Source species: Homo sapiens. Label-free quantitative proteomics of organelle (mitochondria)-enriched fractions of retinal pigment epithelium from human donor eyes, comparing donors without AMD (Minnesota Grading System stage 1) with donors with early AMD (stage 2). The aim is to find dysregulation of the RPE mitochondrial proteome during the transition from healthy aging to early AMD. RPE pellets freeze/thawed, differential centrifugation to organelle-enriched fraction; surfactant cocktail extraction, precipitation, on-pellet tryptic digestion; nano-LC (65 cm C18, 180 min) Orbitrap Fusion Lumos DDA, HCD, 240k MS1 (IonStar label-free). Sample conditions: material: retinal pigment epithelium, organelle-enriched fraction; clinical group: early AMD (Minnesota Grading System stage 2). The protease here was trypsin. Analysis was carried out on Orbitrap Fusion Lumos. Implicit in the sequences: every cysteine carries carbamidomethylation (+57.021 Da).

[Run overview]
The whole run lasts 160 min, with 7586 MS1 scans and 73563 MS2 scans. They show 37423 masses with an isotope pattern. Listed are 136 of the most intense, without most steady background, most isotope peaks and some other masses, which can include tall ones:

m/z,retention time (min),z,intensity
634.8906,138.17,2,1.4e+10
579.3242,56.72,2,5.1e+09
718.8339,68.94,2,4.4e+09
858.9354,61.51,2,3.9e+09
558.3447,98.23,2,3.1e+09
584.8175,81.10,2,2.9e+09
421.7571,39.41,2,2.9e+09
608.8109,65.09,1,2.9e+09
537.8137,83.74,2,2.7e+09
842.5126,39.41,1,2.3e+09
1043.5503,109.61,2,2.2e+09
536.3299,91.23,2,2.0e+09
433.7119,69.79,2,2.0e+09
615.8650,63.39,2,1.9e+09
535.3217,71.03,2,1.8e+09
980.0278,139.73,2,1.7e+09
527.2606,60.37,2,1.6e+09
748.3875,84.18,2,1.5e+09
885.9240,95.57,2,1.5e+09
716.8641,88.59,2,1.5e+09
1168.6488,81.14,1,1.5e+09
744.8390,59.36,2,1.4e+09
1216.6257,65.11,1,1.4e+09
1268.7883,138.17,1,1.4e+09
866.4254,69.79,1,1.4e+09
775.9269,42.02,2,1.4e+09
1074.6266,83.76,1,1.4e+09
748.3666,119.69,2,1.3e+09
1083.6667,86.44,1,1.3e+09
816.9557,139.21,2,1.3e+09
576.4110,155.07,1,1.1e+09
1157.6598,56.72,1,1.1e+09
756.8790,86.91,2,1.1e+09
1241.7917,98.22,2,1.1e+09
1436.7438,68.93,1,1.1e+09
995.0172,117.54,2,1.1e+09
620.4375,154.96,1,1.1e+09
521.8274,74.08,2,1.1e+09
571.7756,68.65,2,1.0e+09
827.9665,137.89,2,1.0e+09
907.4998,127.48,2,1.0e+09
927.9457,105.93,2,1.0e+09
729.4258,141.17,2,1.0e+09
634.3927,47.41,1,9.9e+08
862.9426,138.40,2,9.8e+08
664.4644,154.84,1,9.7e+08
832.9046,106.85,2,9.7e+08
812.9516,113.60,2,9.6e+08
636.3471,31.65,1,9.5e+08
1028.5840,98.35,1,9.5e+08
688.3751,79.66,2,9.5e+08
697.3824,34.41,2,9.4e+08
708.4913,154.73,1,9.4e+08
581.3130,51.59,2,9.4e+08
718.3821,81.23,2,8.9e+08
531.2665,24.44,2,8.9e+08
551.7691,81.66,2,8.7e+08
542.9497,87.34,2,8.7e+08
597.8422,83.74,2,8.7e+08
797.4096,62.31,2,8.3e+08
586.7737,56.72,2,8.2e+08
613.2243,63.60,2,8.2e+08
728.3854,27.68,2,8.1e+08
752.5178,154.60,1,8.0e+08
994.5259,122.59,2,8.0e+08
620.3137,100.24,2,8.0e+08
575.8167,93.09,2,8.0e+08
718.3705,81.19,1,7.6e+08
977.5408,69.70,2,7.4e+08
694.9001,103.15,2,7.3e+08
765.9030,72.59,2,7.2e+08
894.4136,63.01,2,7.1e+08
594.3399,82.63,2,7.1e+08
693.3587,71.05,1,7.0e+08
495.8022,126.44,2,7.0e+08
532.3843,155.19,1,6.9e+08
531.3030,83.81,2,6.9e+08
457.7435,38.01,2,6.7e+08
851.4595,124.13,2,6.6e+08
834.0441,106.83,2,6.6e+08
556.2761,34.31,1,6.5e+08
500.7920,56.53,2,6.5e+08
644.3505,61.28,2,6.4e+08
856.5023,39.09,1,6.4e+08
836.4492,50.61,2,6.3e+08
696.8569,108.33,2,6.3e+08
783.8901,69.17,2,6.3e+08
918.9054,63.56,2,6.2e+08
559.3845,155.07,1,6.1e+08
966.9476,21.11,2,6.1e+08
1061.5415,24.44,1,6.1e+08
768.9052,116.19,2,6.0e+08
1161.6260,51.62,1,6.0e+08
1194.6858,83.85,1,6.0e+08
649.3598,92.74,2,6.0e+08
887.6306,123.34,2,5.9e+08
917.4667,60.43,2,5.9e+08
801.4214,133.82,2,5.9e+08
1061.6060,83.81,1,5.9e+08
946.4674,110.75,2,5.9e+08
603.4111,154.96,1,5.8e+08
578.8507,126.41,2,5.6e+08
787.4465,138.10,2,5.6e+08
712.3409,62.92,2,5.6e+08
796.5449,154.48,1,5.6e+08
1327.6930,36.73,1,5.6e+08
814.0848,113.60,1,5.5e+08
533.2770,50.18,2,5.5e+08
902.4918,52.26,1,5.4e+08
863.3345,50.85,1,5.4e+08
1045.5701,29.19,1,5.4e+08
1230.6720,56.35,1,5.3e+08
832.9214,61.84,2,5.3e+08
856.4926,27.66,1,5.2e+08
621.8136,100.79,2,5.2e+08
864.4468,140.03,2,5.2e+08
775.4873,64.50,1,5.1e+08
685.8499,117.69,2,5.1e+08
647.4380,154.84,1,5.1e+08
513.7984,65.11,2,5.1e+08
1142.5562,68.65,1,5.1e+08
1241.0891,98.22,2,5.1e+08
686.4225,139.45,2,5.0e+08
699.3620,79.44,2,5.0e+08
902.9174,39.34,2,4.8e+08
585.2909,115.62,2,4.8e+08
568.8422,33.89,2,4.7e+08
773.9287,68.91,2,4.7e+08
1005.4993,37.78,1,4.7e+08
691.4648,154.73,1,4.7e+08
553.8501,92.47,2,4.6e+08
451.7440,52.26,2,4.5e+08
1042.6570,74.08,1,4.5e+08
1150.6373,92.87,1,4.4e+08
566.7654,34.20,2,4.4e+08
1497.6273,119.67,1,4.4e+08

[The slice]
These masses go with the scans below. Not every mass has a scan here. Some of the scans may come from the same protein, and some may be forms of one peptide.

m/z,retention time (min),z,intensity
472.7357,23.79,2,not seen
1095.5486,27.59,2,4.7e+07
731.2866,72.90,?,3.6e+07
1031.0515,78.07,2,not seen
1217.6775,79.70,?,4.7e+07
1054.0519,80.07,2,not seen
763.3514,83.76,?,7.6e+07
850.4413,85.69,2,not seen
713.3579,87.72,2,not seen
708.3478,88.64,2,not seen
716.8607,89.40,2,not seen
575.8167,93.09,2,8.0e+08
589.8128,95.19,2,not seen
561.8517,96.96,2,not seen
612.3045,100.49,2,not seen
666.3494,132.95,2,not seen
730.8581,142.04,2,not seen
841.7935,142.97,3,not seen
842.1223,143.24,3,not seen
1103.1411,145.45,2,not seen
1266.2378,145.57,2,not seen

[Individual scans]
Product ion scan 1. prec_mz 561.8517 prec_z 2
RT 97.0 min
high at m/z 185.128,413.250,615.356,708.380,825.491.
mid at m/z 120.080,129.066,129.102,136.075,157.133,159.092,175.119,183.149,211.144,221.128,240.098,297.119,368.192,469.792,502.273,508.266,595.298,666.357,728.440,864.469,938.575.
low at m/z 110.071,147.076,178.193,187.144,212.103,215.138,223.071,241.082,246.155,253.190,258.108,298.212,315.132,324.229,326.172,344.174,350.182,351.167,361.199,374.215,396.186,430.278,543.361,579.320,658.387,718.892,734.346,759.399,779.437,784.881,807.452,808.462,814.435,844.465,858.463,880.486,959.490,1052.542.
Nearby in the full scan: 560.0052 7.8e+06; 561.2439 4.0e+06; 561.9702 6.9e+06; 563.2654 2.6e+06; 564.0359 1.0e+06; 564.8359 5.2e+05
Annotation:
175.119 y1 +R
246.155 y2 +A
374.215 y3 +Q
502.273 y4 +Q
615.356 y5 +L
728.440 y6 +L
825.491 y7 +P
413.250 y7++
938.575 y8 +L
469.792 y8++
185.128 b2 +AL
298.212 b3 +L
808.462 y7-NH3
157.133 a2
183.149 internal-LP-CO
211.144 internal-LP
324.229 internal-LLP
Leading candidate: ALLPLLQQAR
Probability correct: 99%

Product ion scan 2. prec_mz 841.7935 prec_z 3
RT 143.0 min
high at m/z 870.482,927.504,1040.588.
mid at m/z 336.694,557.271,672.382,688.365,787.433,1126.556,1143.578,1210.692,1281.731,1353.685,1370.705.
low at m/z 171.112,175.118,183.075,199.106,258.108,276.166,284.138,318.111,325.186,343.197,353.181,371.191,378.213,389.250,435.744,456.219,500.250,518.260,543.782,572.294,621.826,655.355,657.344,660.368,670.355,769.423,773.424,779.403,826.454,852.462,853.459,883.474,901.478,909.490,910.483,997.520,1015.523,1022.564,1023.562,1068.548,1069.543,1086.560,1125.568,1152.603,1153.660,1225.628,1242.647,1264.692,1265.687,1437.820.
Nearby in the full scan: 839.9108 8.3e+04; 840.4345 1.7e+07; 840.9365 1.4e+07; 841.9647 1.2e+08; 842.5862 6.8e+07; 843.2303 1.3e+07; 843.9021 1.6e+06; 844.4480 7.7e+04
Annotation:
175.118 y1 +R
276.166 y2 +T
389.250 y3 +L
672.382 y5 +PW
336.694 y5++
773.424 y6 +T
870.482 y7 +P
435.744 y7++
927.504 y8 +G
1040.588 y9 +I
1210.692 y11 +GI
1281.731 y12 +A
1437.820 y14 +GV
258.108 b3 +EAG
371.191 b4 +L
518.260 b5 +F
688.365 b7 +GL
787.433 b8 +V
901.478 b9 +N
1015.523 b10 +N
1086.560 b11 +A
1143.578 b12 +G
1242.647 b13 +V
1370.705 b15 +AG
655.355 y5-NH3
378.213 y6-H2O++
853.459 y7-NH3
909.490 y8-H2O
910.483 y8-NH3
1023.562 y9-NH3
1264.692 y12-NH3
183.075 b2-H2O
353.181 b4-H2O
500.250 b5-H2O
557.271 b6-H2O
670.355 b7-H2O
769.423 b8-H2O
883.474 b9-H2O
1068.548 b11-H2O
1125.568 b12-H2O
1126.556 b12-NH3
1225.628 b13-NH3
1353.685 b15-NH3
343.197 a4
660.368 a7
171.112 internal-GL
199.106 internal-PT
284.138 internal-PW
1069.543 b11-H2O 13C
1265.687 y12-NH3 13C
Leading candidate: EAGLFGLVNNAGVAGIIGPTPWLTR
Probability correct: 99%

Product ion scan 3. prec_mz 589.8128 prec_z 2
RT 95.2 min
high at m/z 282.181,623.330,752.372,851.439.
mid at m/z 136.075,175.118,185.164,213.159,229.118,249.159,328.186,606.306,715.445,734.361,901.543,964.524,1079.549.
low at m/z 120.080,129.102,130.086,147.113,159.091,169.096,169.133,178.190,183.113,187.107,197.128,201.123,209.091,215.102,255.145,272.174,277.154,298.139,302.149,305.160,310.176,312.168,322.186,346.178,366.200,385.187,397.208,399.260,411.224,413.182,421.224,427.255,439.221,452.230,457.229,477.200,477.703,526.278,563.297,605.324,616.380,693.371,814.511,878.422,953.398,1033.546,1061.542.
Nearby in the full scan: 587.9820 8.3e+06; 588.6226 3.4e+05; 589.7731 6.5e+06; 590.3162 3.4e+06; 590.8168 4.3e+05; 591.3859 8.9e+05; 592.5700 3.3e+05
Annotation:
175.118 y1 +R
322.186 y2 +F
526.278 y4 +GF
623.330 y5 +P
312.168 y5++
752.372 y6 +E
851.439 y7 +V
964.524 y8 +I
1079.549 y9 +S[+27.9949]
215.102 b2 +VS[+27.9949]
328.186 b3 +I
427.255 b4 +V
305.160 y2-NH3
452.230 y3-NH3
606.306 y5-NH3
734.361 y6-H2O
1061.542 y9-H2O
310.176 b3-H2O
187.107 a2
399.260 a4
185.164 internal-IV-CO
201.123 internal-S[+27.9949]I-CO
213.159 internal-IV
229.118 internal-S[+27.9949]I
302.149 internal-PGF
457.229 internal-S[+27.9949]IVE
120.080 F immonium
Leading candidate: VS[+27.9949]IVEPGFFR
Probability correct: 90%

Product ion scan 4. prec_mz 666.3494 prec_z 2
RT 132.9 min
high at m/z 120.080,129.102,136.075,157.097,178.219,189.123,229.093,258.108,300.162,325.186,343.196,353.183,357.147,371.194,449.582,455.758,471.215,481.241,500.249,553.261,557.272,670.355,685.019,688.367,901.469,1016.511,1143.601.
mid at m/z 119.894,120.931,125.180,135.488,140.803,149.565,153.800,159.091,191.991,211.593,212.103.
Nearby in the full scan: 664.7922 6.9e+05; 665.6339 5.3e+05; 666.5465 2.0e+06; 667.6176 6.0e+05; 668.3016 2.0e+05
Relative to scan 2, this peptide measures about 1191.67 Da lighter. The peaks in common include that scan's b3, b4, b7 and b9.
Annotation:
189.123 y2 +VA
258.108 b3 +EAG
371.194 b4 +L
688.367 b7 +FGL
901.469 b9 +VN
353.183 b4-H2O
500.249 b5-H2O
557.272 b6-H2O
670.355 b7-H2O
343.196 a4
120.080 F immonium
Leading candidate: EAGLFGLVNNAGVA
Probability correct: 90%

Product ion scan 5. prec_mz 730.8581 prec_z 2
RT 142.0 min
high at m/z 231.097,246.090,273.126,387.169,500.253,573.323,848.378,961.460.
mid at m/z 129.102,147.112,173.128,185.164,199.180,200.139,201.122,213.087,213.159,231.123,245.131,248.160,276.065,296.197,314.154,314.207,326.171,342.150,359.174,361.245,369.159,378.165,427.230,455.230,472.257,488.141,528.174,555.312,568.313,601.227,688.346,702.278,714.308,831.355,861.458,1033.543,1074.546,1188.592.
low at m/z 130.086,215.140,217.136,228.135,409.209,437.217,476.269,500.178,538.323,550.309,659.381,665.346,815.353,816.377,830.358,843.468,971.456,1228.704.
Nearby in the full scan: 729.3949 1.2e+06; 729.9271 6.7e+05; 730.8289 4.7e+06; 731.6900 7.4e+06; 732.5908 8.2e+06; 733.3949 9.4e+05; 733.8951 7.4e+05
Annotation:
147.112 y1 +K
248.160 y2 +T
361.245 y3 +L
476.269 y4 +D
573.323 y5 +P
688.346 y6 +D
848.378 y7 +C
961.460 y8 +I
1074.546 y9 +L
1188.592 y10 +N
273.126 b2 +[+27.9949]-IM
387.169 b3 +N
500.253 b4 +L
129.102 y1-H2O
130.086 y1-NH3
555.312 y5-H2O
831.355 y7-NH3
369.159 b3-H2O
245.131 a2
359.174 a3
472.257 a4
200.139 internal-NL-CO
213.087 internal-DP
215.140 internal-LT
228.135 internal-NL
246.090 internal-MN
276.065 internal-CD
326.171 internal-PDL
488.141 internal-CDPD
Leading candidate: [+27.9949]-IMNLICDPDLTK
Probability correct: 85%
Also possible: none of these 15%

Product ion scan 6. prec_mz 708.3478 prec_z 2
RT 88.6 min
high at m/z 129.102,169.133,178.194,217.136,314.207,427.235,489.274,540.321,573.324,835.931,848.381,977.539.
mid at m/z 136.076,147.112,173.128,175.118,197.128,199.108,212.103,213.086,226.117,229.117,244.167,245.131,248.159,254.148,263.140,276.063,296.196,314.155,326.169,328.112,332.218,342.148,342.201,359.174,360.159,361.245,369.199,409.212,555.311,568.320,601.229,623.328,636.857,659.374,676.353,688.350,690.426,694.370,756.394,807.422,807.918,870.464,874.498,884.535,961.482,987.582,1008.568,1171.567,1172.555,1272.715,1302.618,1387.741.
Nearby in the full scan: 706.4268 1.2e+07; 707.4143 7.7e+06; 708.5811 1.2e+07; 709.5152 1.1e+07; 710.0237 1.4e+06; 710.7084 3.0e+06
Against scan 5, the neutral mass is about 45.02 Da lighter. Shared peaks include that scan's y1, y2, y3, y5, y6 and y7. Moved by the same mass: that scan's b3 to 342.148.
Annotation:
147.112 y1 +K
248.159 y2 +T
361.245 y3 +L
573.324 y5 +PD
688.350 y6 +D
848.381 y7 +C
1171.567 y10 +N[-17.0265]LI
1302.618 y11 +M
245.131 b2 +IM
342.148 b3 +N[-17.0265]
568.320 b5 +LI
129.102 y1-H2O
555.311 y5-H2O
217.136 a2
314.155 a3
540.321 a5
326.169 internal-PDL
328.112 internal-DPD
Leading candidate: IMN[-17.0265]LICDPDLTK
Probability correct: 65%
Also possible: none of these 35%

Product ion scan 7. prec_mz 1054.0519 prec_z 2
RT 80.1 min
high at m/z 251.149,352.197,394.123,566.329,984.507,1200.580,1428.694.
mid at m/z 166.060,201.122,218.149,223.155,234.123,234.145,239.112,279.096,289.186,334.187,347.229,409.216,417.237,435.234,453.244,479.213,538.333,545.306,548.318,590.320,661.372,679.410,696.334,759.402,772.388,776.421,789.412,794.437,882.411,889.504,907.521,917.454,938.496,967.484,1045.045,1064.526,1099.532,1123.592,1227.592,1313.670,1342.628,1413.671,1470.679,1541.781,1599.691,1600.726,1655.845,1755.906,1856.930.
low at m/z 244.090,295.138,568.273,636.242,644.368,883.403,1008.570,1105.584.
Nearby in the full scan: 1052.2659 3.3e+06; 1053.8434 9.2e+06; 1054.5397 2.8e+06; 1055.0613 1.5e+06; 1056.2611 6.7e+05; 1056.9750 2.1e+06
Annotation:
218.149 y2 +AK
289.186 y3 +A
545.306 y5 +QQ
644.368 y6 +V
759.402 y7 +S[+27.9949]
984.507 y9 +PQ
1099.532 y10 +D
1200.580 y11 +T
1313.670 y12 +I
1428.694 y13 +D
1541.781 y14 +L
1755.906 y16 +TL
251.149 b2 +LH
352.197 b3 +T
453.244 b4 +T
566.329 b5 +L
679.410 b6 +L
794.437 b7 +D
907.521 b8 +I
1008.570 b9 +T
1123.592 b10 +D
201.122 y2-NH3
967.484 y9-NH3
334.187 b3-H2O
435.234 b4-H2O
548.318 b5-H2O
776.421 b7-H2O
889.504 b8-H2O
1105.584 b10-H2O
223.155 a2
538.333 a5
1045.045 precursor-H2O++
239.112 internal-HT
244.090 internal-QS[+27.9949]
568.273 internal-PQS[+27.9949]VQ
Leading candidate: LHTTLLDITDPQS[+27.9949]VQQAAK
Probability correct: 90%

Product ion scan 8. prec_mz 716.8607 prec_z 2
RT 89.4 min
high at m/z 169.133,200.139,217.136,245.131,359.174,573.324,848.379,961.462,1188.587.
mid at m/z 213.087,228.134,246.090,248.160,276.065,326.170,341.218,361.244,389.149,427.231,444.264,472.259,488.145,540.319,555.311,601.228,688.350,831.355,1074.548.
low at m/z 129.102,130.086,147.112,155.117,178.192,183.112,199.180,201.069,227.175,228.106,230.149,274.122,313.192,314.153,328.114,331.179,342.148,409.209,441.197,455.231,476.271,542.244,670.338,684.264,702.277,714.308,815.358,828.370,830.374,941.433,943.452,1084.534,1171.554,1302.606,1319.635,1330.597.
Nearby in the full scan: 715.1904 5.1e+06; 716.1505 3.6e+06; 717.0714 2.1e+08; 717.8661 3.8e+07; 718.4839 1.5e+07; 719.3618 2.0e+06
Against scan 5, this peptide measures about 27.99 Da lighter. The peaks in common include that scan's y3, y4, y5, y6, y7, y8, y9 and y10. Moved by the same mass: that scan's b2 to 245.131, b3 to 359.174, b4 to 472.259.
Annotation:
147.112 y1 +K
248.160 y2 +T
361.244 y3 +L
476.271 y4 +D
573.324 y5 +P
688.350 y6 +D
848.379 y7 +C
961.462 y8 +I
1074.548 y9 +L
1188.587 y10 +N
1319.635 y11 +M
245.131 b2 +IM
359.174 b3 +N
472.259 b4 +L
129.102 y1-H2O
130.086 y1-NH3
230.149 y2-H2O
555.311 y5-H2O
670.338 y6-H2O
830.374 y7-H2O
831.355 y7-NH3
943.452 y8-H2O
1171.554 y10-NH3
1302.606 y11-NH3
342.148 b3-NH3
455.231 b4-NH3
217.136 a2
331.179 a3
444.264 a4
199.180 internal-LI-CO
200.139 internal-NL-CO
213.087 internal-DP
227.175 internal-LI
228.134 internal-NL
246.090 internal-MN
274.122 internal-IC
276.065 internal-CD
326.170 internal-PDL
328.114 internal-DPD
341.218 internal-NLI
389.149 internal-ICD
441.197 internal-DPDL
488.145 internal-CDPD
Leading candidate: IMNLICDPDLTK
Probability correct: 99%

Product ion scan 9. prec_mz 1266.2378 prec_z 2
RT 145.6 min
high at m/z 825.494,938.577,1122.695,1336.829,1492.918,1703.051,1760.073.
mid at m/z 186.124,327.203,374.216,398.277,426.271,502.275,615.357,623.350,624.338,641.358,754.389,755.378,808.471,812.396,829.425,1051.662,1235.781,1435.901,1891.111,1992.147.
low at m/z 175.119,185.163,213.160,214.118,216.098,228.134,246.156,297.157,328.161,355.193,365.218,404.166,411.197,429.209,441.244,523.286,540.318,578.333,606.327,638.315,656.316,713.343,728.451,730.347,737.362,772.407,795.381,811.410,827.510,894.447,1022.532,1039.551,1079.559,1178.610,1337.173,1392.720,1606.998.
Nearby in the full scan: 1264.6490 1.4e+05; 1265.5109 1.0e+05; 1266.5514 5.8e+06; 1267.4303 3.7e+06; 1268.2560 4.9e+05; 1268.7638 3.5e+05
Compared with scan 1, this peptide measures about 1408.77 Da heavier. Recurring here: that scan's y1, y2, y3, y4, y5, y6, y7 and y8.
Annotation:
175.119 y1 +R
246.156 y2 +A
374.216 y3 +Q
502.275 y4 +Q
615.357 y5 +L
728.451 y6 +L
825.494 y7 +P
938.577 y8 +L
1051.662 y9 +L
1122.695 y10 +A
1235.781 y11 +L
1336.829 y12 +T
1435.901 y13 +V
1492.918 y14 +G
1703.051 y16 +PI
1760.073 y17 +G
1891.111 y18 +M
1992.147 y19 +T
213.160 b2 +VL
327.203 b3 +N
426.271 b4 +V
540.318 b5 +N
641.358 b6 +T
772.407 b7 +M
829.425 b8 +G
1039.551 b10 +PI
808.471 y7-NH3
523.286 b5-NH3
623.350 b6-H2O
624.338 b6-NH3
754.389 b7-H2O
755.378 b7-NH3
811.410 b8-H2O
812.396 b8-NH3
1022.532 b10-NH3
1079.559 b11-NH3
1178.610 b12-NH3
185.163 a2
398.277 a4
186.124 internal-NV-CO
214.118 internal-NV
216.098 internal-NT
228.134 internal-LN
328.161 internal-NVN
429.209 internal-NVNT
441.244 internal-LNVN
Leading candidate: VLNVNTMGPIGVTLALLPLLQQAR
Probability correct: 99%

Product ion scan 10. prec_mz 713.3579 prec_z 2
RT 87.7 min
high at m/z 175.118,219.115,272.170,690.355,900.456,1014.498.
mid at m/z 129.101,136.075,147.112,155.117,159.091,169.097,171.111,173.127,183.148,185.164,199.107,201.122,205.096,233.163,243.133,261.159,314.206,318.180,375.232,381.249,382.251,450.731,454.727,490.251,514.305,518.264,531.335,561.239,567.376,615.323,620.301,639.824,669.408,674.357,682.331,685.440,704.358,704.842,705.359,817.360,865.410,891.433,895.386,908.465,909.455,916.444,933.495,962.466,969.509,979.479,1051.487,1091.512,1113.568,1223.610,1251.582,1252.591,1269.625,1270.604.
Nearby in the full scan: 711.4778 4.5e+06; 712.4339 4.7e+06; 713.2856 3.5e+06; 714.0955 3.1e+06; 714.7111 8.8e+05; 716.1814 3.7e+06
Annotation:
175.118 y1 +R
531.335 y4 +SLR
908.465 y7 +FS[+27.9949]D
454.727 y7++
979.479 y8 +A
490.251 y8++
639.824 y11++ +GLE
205.096 b2 +FG
318.180 b3 +L
518.264 b5 +EA
895.386 b8 +FS[+27.9949]D
1251.582 b11 +SLR
514.305 y4-NH3
891.433 y7-NH3
962.466 y8-NH3
1091.512 y9-NH3
704.358 precursor-H2O++
704.842 precursor-NH3++
1252.591 b11 13C
Leading candidate: FGLEAFS[+27.9949]DSLRR
Probability correct: 80%
Also possible: none of these 20%

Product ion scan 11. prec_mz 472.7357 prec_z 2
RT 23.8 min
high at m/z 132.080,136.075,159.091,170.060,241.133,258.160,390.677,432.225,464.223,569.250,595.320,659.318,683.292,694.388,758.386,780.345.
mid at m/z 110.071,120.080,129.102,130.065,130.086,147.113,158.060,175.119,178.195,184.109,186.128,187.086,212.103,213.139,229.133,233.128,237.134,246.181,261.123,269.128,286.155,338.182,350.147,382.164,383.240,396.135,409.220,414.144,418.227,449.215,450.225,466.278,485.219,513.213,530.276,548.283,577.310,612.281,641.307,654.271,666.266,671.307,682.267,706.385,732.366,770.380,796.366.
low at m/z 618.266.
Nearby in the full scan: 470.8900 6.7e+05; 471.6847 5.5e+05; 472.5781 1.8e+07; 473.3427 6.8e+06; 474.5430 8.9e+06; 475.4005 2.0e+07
Annotation:
147.113 y1 +K
246.181 y2 +V
383.240 y3 +H
530.276 y4 +M[+15.9949]
659.318 y5 +E
758.386 y6 +V
286.155 b2 +WV
350.147 b5++ +EM[+15.9949]H
129.102 y1-H2O
130.086 y1-NH3
466.278 y4-CH4SO
595.320 y5-CH4SO
641.307 y5-H2O
694.388 y6-CH4SO
780.345 b6-H2O
390.677 b6-H2O++
258.160 a2
464.223 precursor-NH3++
237.134 internal-HV
396.135 internal-EM[+15.9949]H-H2O
414.144 internal-EM[+15.9949]H
513.213 internal-VEM[+15.9949]H
110.071 H immonium
159.091 W immonium
Leading candidate: WVEM[+15.9949]HVK
Probability correct: 99%

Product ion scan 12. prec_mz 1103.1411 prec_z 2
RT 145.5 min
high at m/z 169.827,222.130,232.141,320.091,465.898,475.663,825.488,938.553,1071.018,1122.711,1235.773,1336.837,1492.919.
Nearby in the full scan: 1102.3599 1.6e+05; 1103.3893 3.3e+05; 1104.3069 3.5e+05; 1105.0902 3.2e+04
Compared with scan 9, the neutral mass is about 326.19 Da lighter. Shared peaks include scan 9's y7, y10, y11, y12 and y14.
Annotation:
825.488 y7
1122.711 y10 +ALL
1235.773 y11 +L
1336.837 y12 +T
1492.919 y14 +GV
Leading candidate: VNTMGPIGVTLALLPLLQQAR
Probability correct: 90%

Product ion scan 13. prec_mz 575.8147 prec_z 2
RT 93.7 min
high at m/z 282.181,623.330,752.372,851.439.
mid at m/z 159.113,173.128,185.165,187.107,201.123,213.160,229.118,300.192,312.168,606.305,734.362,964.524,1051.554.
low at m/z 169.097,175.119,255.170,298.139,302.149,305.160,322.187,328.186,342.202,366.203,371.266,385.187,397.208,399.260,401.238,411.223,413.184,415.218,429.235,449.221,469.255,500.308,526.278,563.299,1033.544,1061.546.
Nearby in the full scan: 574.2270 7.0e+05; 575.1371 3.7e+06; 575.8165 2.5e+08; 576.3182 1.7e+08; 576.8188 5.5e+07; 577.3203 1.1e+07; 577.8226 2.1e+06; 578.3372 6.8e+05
Compared with scan 3, the neutral mass is about 28.00 Da lighter. Shared peaks include scan 3's y1, y2, y4, y5, y5++, y6, y7 and y8. Shifted by that mass: that scan's b2 to 187.107, b3 to 300.192, b4 to 399.260, y9 to 1051.554.
Annotation:
175.119 y1 +R
322.187 y2 +F
469.255 y3 +F
526.278 y4 +G
623.330 y5 +P
312.168 y5++
752.372 y6 +E
851.439 y7 +V
964.524 y8 +I
1051.554 y9 +S
187.107 b2 +VS
300.192 b3 +I
399.260 b4 +V
305.160 y2-NH3
606.305 y5-NH3
734.362 y6-H2O
1033.544 y9-H2O
169.097 b2-H2O
282.181 b3-H2O
159.113 a2
371.266 a4
173.128 internal-SI-CO
185.165 internal-IV-CO
201.123 internal-SI
213.160 internal-IV
229.118 internal-VE
302.149 internal-PGF
342.202 internal-IVE
429.235 internal-SIVE
449.221 internal-PGFF
Leading candidate: VSIVEPGFFR
Probability correct: 99%

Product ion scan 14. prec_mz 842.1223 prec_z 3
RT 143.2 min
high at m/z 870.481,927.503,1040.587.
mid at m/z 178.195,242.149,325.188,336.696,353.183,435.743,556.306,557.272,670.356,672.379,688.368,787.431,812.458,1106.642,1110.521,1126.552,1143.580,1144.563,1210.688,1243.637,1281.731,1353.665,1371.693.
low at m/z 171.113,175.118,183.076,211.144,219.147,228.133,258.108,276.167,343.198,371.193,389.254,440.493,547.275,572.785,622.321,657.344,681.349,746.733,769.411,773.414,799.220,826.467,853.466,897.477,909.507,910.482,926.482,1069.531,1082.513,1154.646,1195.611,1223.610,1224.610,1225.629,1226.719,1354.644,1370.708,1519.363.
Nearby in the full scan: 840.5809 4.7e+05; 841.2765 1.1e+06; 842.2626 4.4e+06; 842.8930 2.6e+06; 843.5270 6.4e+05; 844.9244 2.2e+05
Compared with scan 2, this peptide measures about 0.99 Da heavier. Shared peaks include scan 2's y5, y5++, y7, y7++, y8, y9, y11 and y12. Moved by the same mass: that scan's b12 to 1144.563, b13 to 1243.637, b15 to 1371.693.
Annotation:
175.118 y1 +R
276.167 y2 +T
389.254 y3 +L
672.379 y5 +PW
336.696 y5++
870.481 y7 +PT
435.743 y7++
927.503 y8 +G
1040.587 y9 +I
1210.688 y11 +GI
1281.731 y12 +A
812.458 y16++
258.108 b3 +EAG
371.193 b4 +L
688.368 b7 +FGL
787.431 b8 +V
1144.563 b12
1243.637 b13 +V
1371.693 b15 +AG
853.466 y7-NH3
909.507 y8-H2O
910.482 y8-NH3
183.076 b2-H2O
353.183 b4-H2O
557.272 b6-H2O
670.356 b7-H2O
769.411 b8-H2O
1069.531 b11-H2O
1126.552 b12-H2O
1225.629 b13-H2O
1353.665 b15-H2O
1354.644 b15-NH3
343.198 a4
171.113 internal-GL
228.133 internal-AGV
242.149 internal-AGL
Leading candidate: EAGLFGLVNN[+0.9840]AGVAGIIGPTPWLTR
Probability correct: 55%
Also possible: EAGLFGLVN[+0.9840]NAGVAGIIGPTPWLTR 40%
Positional isomers that this scan does not fully resolve.

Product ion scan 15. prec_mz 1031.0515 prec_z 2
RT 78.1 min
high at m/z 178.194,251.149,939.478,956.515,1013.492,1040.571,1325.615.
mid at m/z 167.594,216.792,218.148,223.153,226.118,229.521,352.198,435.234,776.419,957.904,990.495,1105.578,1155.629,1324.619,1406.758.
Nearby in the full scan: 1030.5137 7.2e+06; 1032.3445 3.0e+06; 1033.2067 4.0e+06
Annotation:
218.148 y2 +AK
956.515 y9
251.149 b2 +LH
352.198 b3 +T
776.419 b7
1105.578 b10 +ITD
939.478 y9-NH3
435.234 b4-H2O
223.153 a2
226.118 internal-PQ
Leading candidate: LHTTLLD[-18.0106]ITDPQSVQQAAK
Probability correct: 25%
Also possible: LHTT[-18.0106]LLDITDPQSVQQAAK 10%; none of these 65%
Positional isomers that this scan does not fully resolve.

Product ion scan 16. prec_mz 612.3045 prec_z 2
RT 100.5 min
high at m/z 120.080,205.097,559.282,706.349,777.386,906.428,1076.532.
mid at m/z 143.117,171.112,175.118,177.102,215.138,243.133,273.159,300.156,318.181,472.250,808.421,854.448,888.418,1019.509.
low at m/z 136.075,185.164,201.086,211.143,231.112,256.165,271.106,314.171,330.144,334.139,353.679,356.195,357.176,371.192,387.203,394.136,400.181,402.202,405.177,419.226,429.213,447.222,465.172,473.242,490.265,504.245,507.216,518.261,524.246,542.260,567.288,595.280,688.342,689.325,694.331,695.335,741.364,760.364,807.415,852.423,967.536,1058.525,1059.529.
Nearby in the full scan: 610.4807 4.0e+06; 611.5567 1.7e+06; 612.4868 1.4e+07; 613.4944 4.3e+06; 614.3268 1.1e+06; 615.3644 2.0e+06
Annotation:
175.118 y1 +R
472.250 y4 +D[-18.0106]SL
559.282 y5 +S
706.349 y6 +F
353.679 y6++
777.386 y7 +A
906.428 y8 +E
1019.509 y9 +L
1076.532 y10 +G
205.097 b2 +FG
318.181 b3 +L
447.222 b4 +E
518.261 b5 +A
542.260 y5-NH3
688.342 y6-H2O
689.325 y6-NH3
760.364 y7-NH3
888.418 y8-H2O
1058.525 y10-H2O
429.213 b4-H2O
177.102 a2
419.226 a4
490.265 a5
143.117 internal-GL-CO
171.112 internal-GL
201.086 internal-EA
215.138 internal-LE-CO
243.133 internal-LE
300.156 internal-GLE
314.171 internal-LEA
371.192 internal-GLEA
120.080 F immonium
1059.529 y10-H2O 13C
Leading candidate: FGLEAFSD[-18.0106]SLR
Probability correct: 60%
Also possible: FGLEAFSDS[-18.0106]LR 15%; FGLEAFS[-18.0106]DSLR 10%
Positional isomers that this scan does not fully resolve.

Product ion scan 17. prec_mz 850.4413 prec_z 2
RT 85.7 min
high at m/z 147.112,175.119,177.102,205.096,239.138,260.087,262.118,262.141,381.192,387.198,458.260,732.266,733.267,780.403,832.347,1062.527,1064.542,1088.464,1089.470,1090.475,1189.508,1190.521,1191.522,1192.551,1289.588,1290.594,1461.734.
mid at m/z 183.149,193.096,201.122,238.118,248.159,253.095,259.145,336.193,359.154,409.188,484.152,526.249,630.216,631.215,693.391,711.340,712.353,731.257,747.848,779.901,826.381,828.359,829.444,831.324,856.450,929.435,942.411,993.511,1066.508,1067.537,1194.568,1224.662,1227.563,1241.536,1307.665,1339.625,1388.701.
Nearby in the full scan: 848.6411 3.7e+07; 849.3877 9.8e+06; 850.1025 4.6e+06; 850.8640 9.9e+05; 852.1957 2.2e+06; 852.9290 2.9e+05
Annotation:
147.112 y1 +K
248.159 y2 +T
693.391 y7
856.450 y8 +Y
993.511 y9 +H
1064.542 y10 +A
1461.734 y14
779.901 y15++ +P
239.138 b2 +[+27.9949]-LP
336.193 b3 +P
1339.625 b13
780.403 y15++ 13C
Leading candidate: [+27.9949]-LPPATQAHYGGAFLTK
Probability correct: 40%
Also possible: none of these 60%

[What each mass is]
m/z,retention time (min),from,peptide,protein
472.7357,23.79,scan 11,WVEM[+15.9949]HVK,RDH5
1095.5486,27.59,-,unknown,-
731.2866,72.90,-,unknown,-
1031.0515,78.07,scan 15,LHTTLLD[-18.0106]ITDPQSVQQAAK (only a guess),"RDH5, if the peptide is right"
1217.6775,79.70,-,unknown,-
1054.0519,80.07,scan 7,LHTTLLDITDPQS[+27.9949]VQQAAK,RDH5
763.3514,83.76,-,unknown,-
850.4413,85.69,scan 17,[+27.9949]-LPPATQAHYGGAFLTK (only a guess),"RDH5, if the peptide is right"
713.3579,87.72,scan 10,FGLEAFS[+27.9949]DSLRR (uncertain),"RDH5, if the peptide is right"
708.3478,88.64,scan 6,IMN[-17.0265]LICDPDLTK (uncertain),"RDH5, if the peptide is right"
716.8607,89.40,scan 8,IMNLICDPDLTK,RDH5
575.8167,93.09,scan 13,VSIVEPGFFR,RDH5
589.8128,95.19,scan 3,VS[+27.9949]IVEPGFFR,RDH5
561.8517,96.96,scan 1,ALLPLLQQAR,RDH5
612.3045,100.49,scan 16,FGLEAFSD[-18.0106]SLR (site uncertain),RDH5
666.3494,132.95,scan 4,EAGLFGLVNNAGVA,RDH5
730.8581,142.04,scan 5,[+27.9949]-IMNLICDPDLTK,RDH5
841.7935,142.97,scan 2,EAGLFGLVNNAGVAGIIGPTPWLTR,RDH5
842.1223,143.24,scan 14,EAGLFGLVNN[+0.9840]AGVAGIIGPTPWLTR (site uncertain),RDH5
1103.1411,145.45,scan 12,VNTMGPIGVTLALLPLLQQAR,RDH5
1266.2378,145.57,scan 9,VLNVNTMGPIGVTLALLPLLQQAR,RDH5

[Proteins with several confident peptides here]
- Scans 1, 2, 3, 4, 5, 7, 8, 9, 11, 12, 13, 14 and 16: 10 peptides of Retinol dehydrogenase 5 (RDH5, Q92781). These scans cover residues 76-126, 132-155, 180-190, 200-209 and 252-263 of its 318 residues. Scans 6, 10, 15 and 17 may belong here too.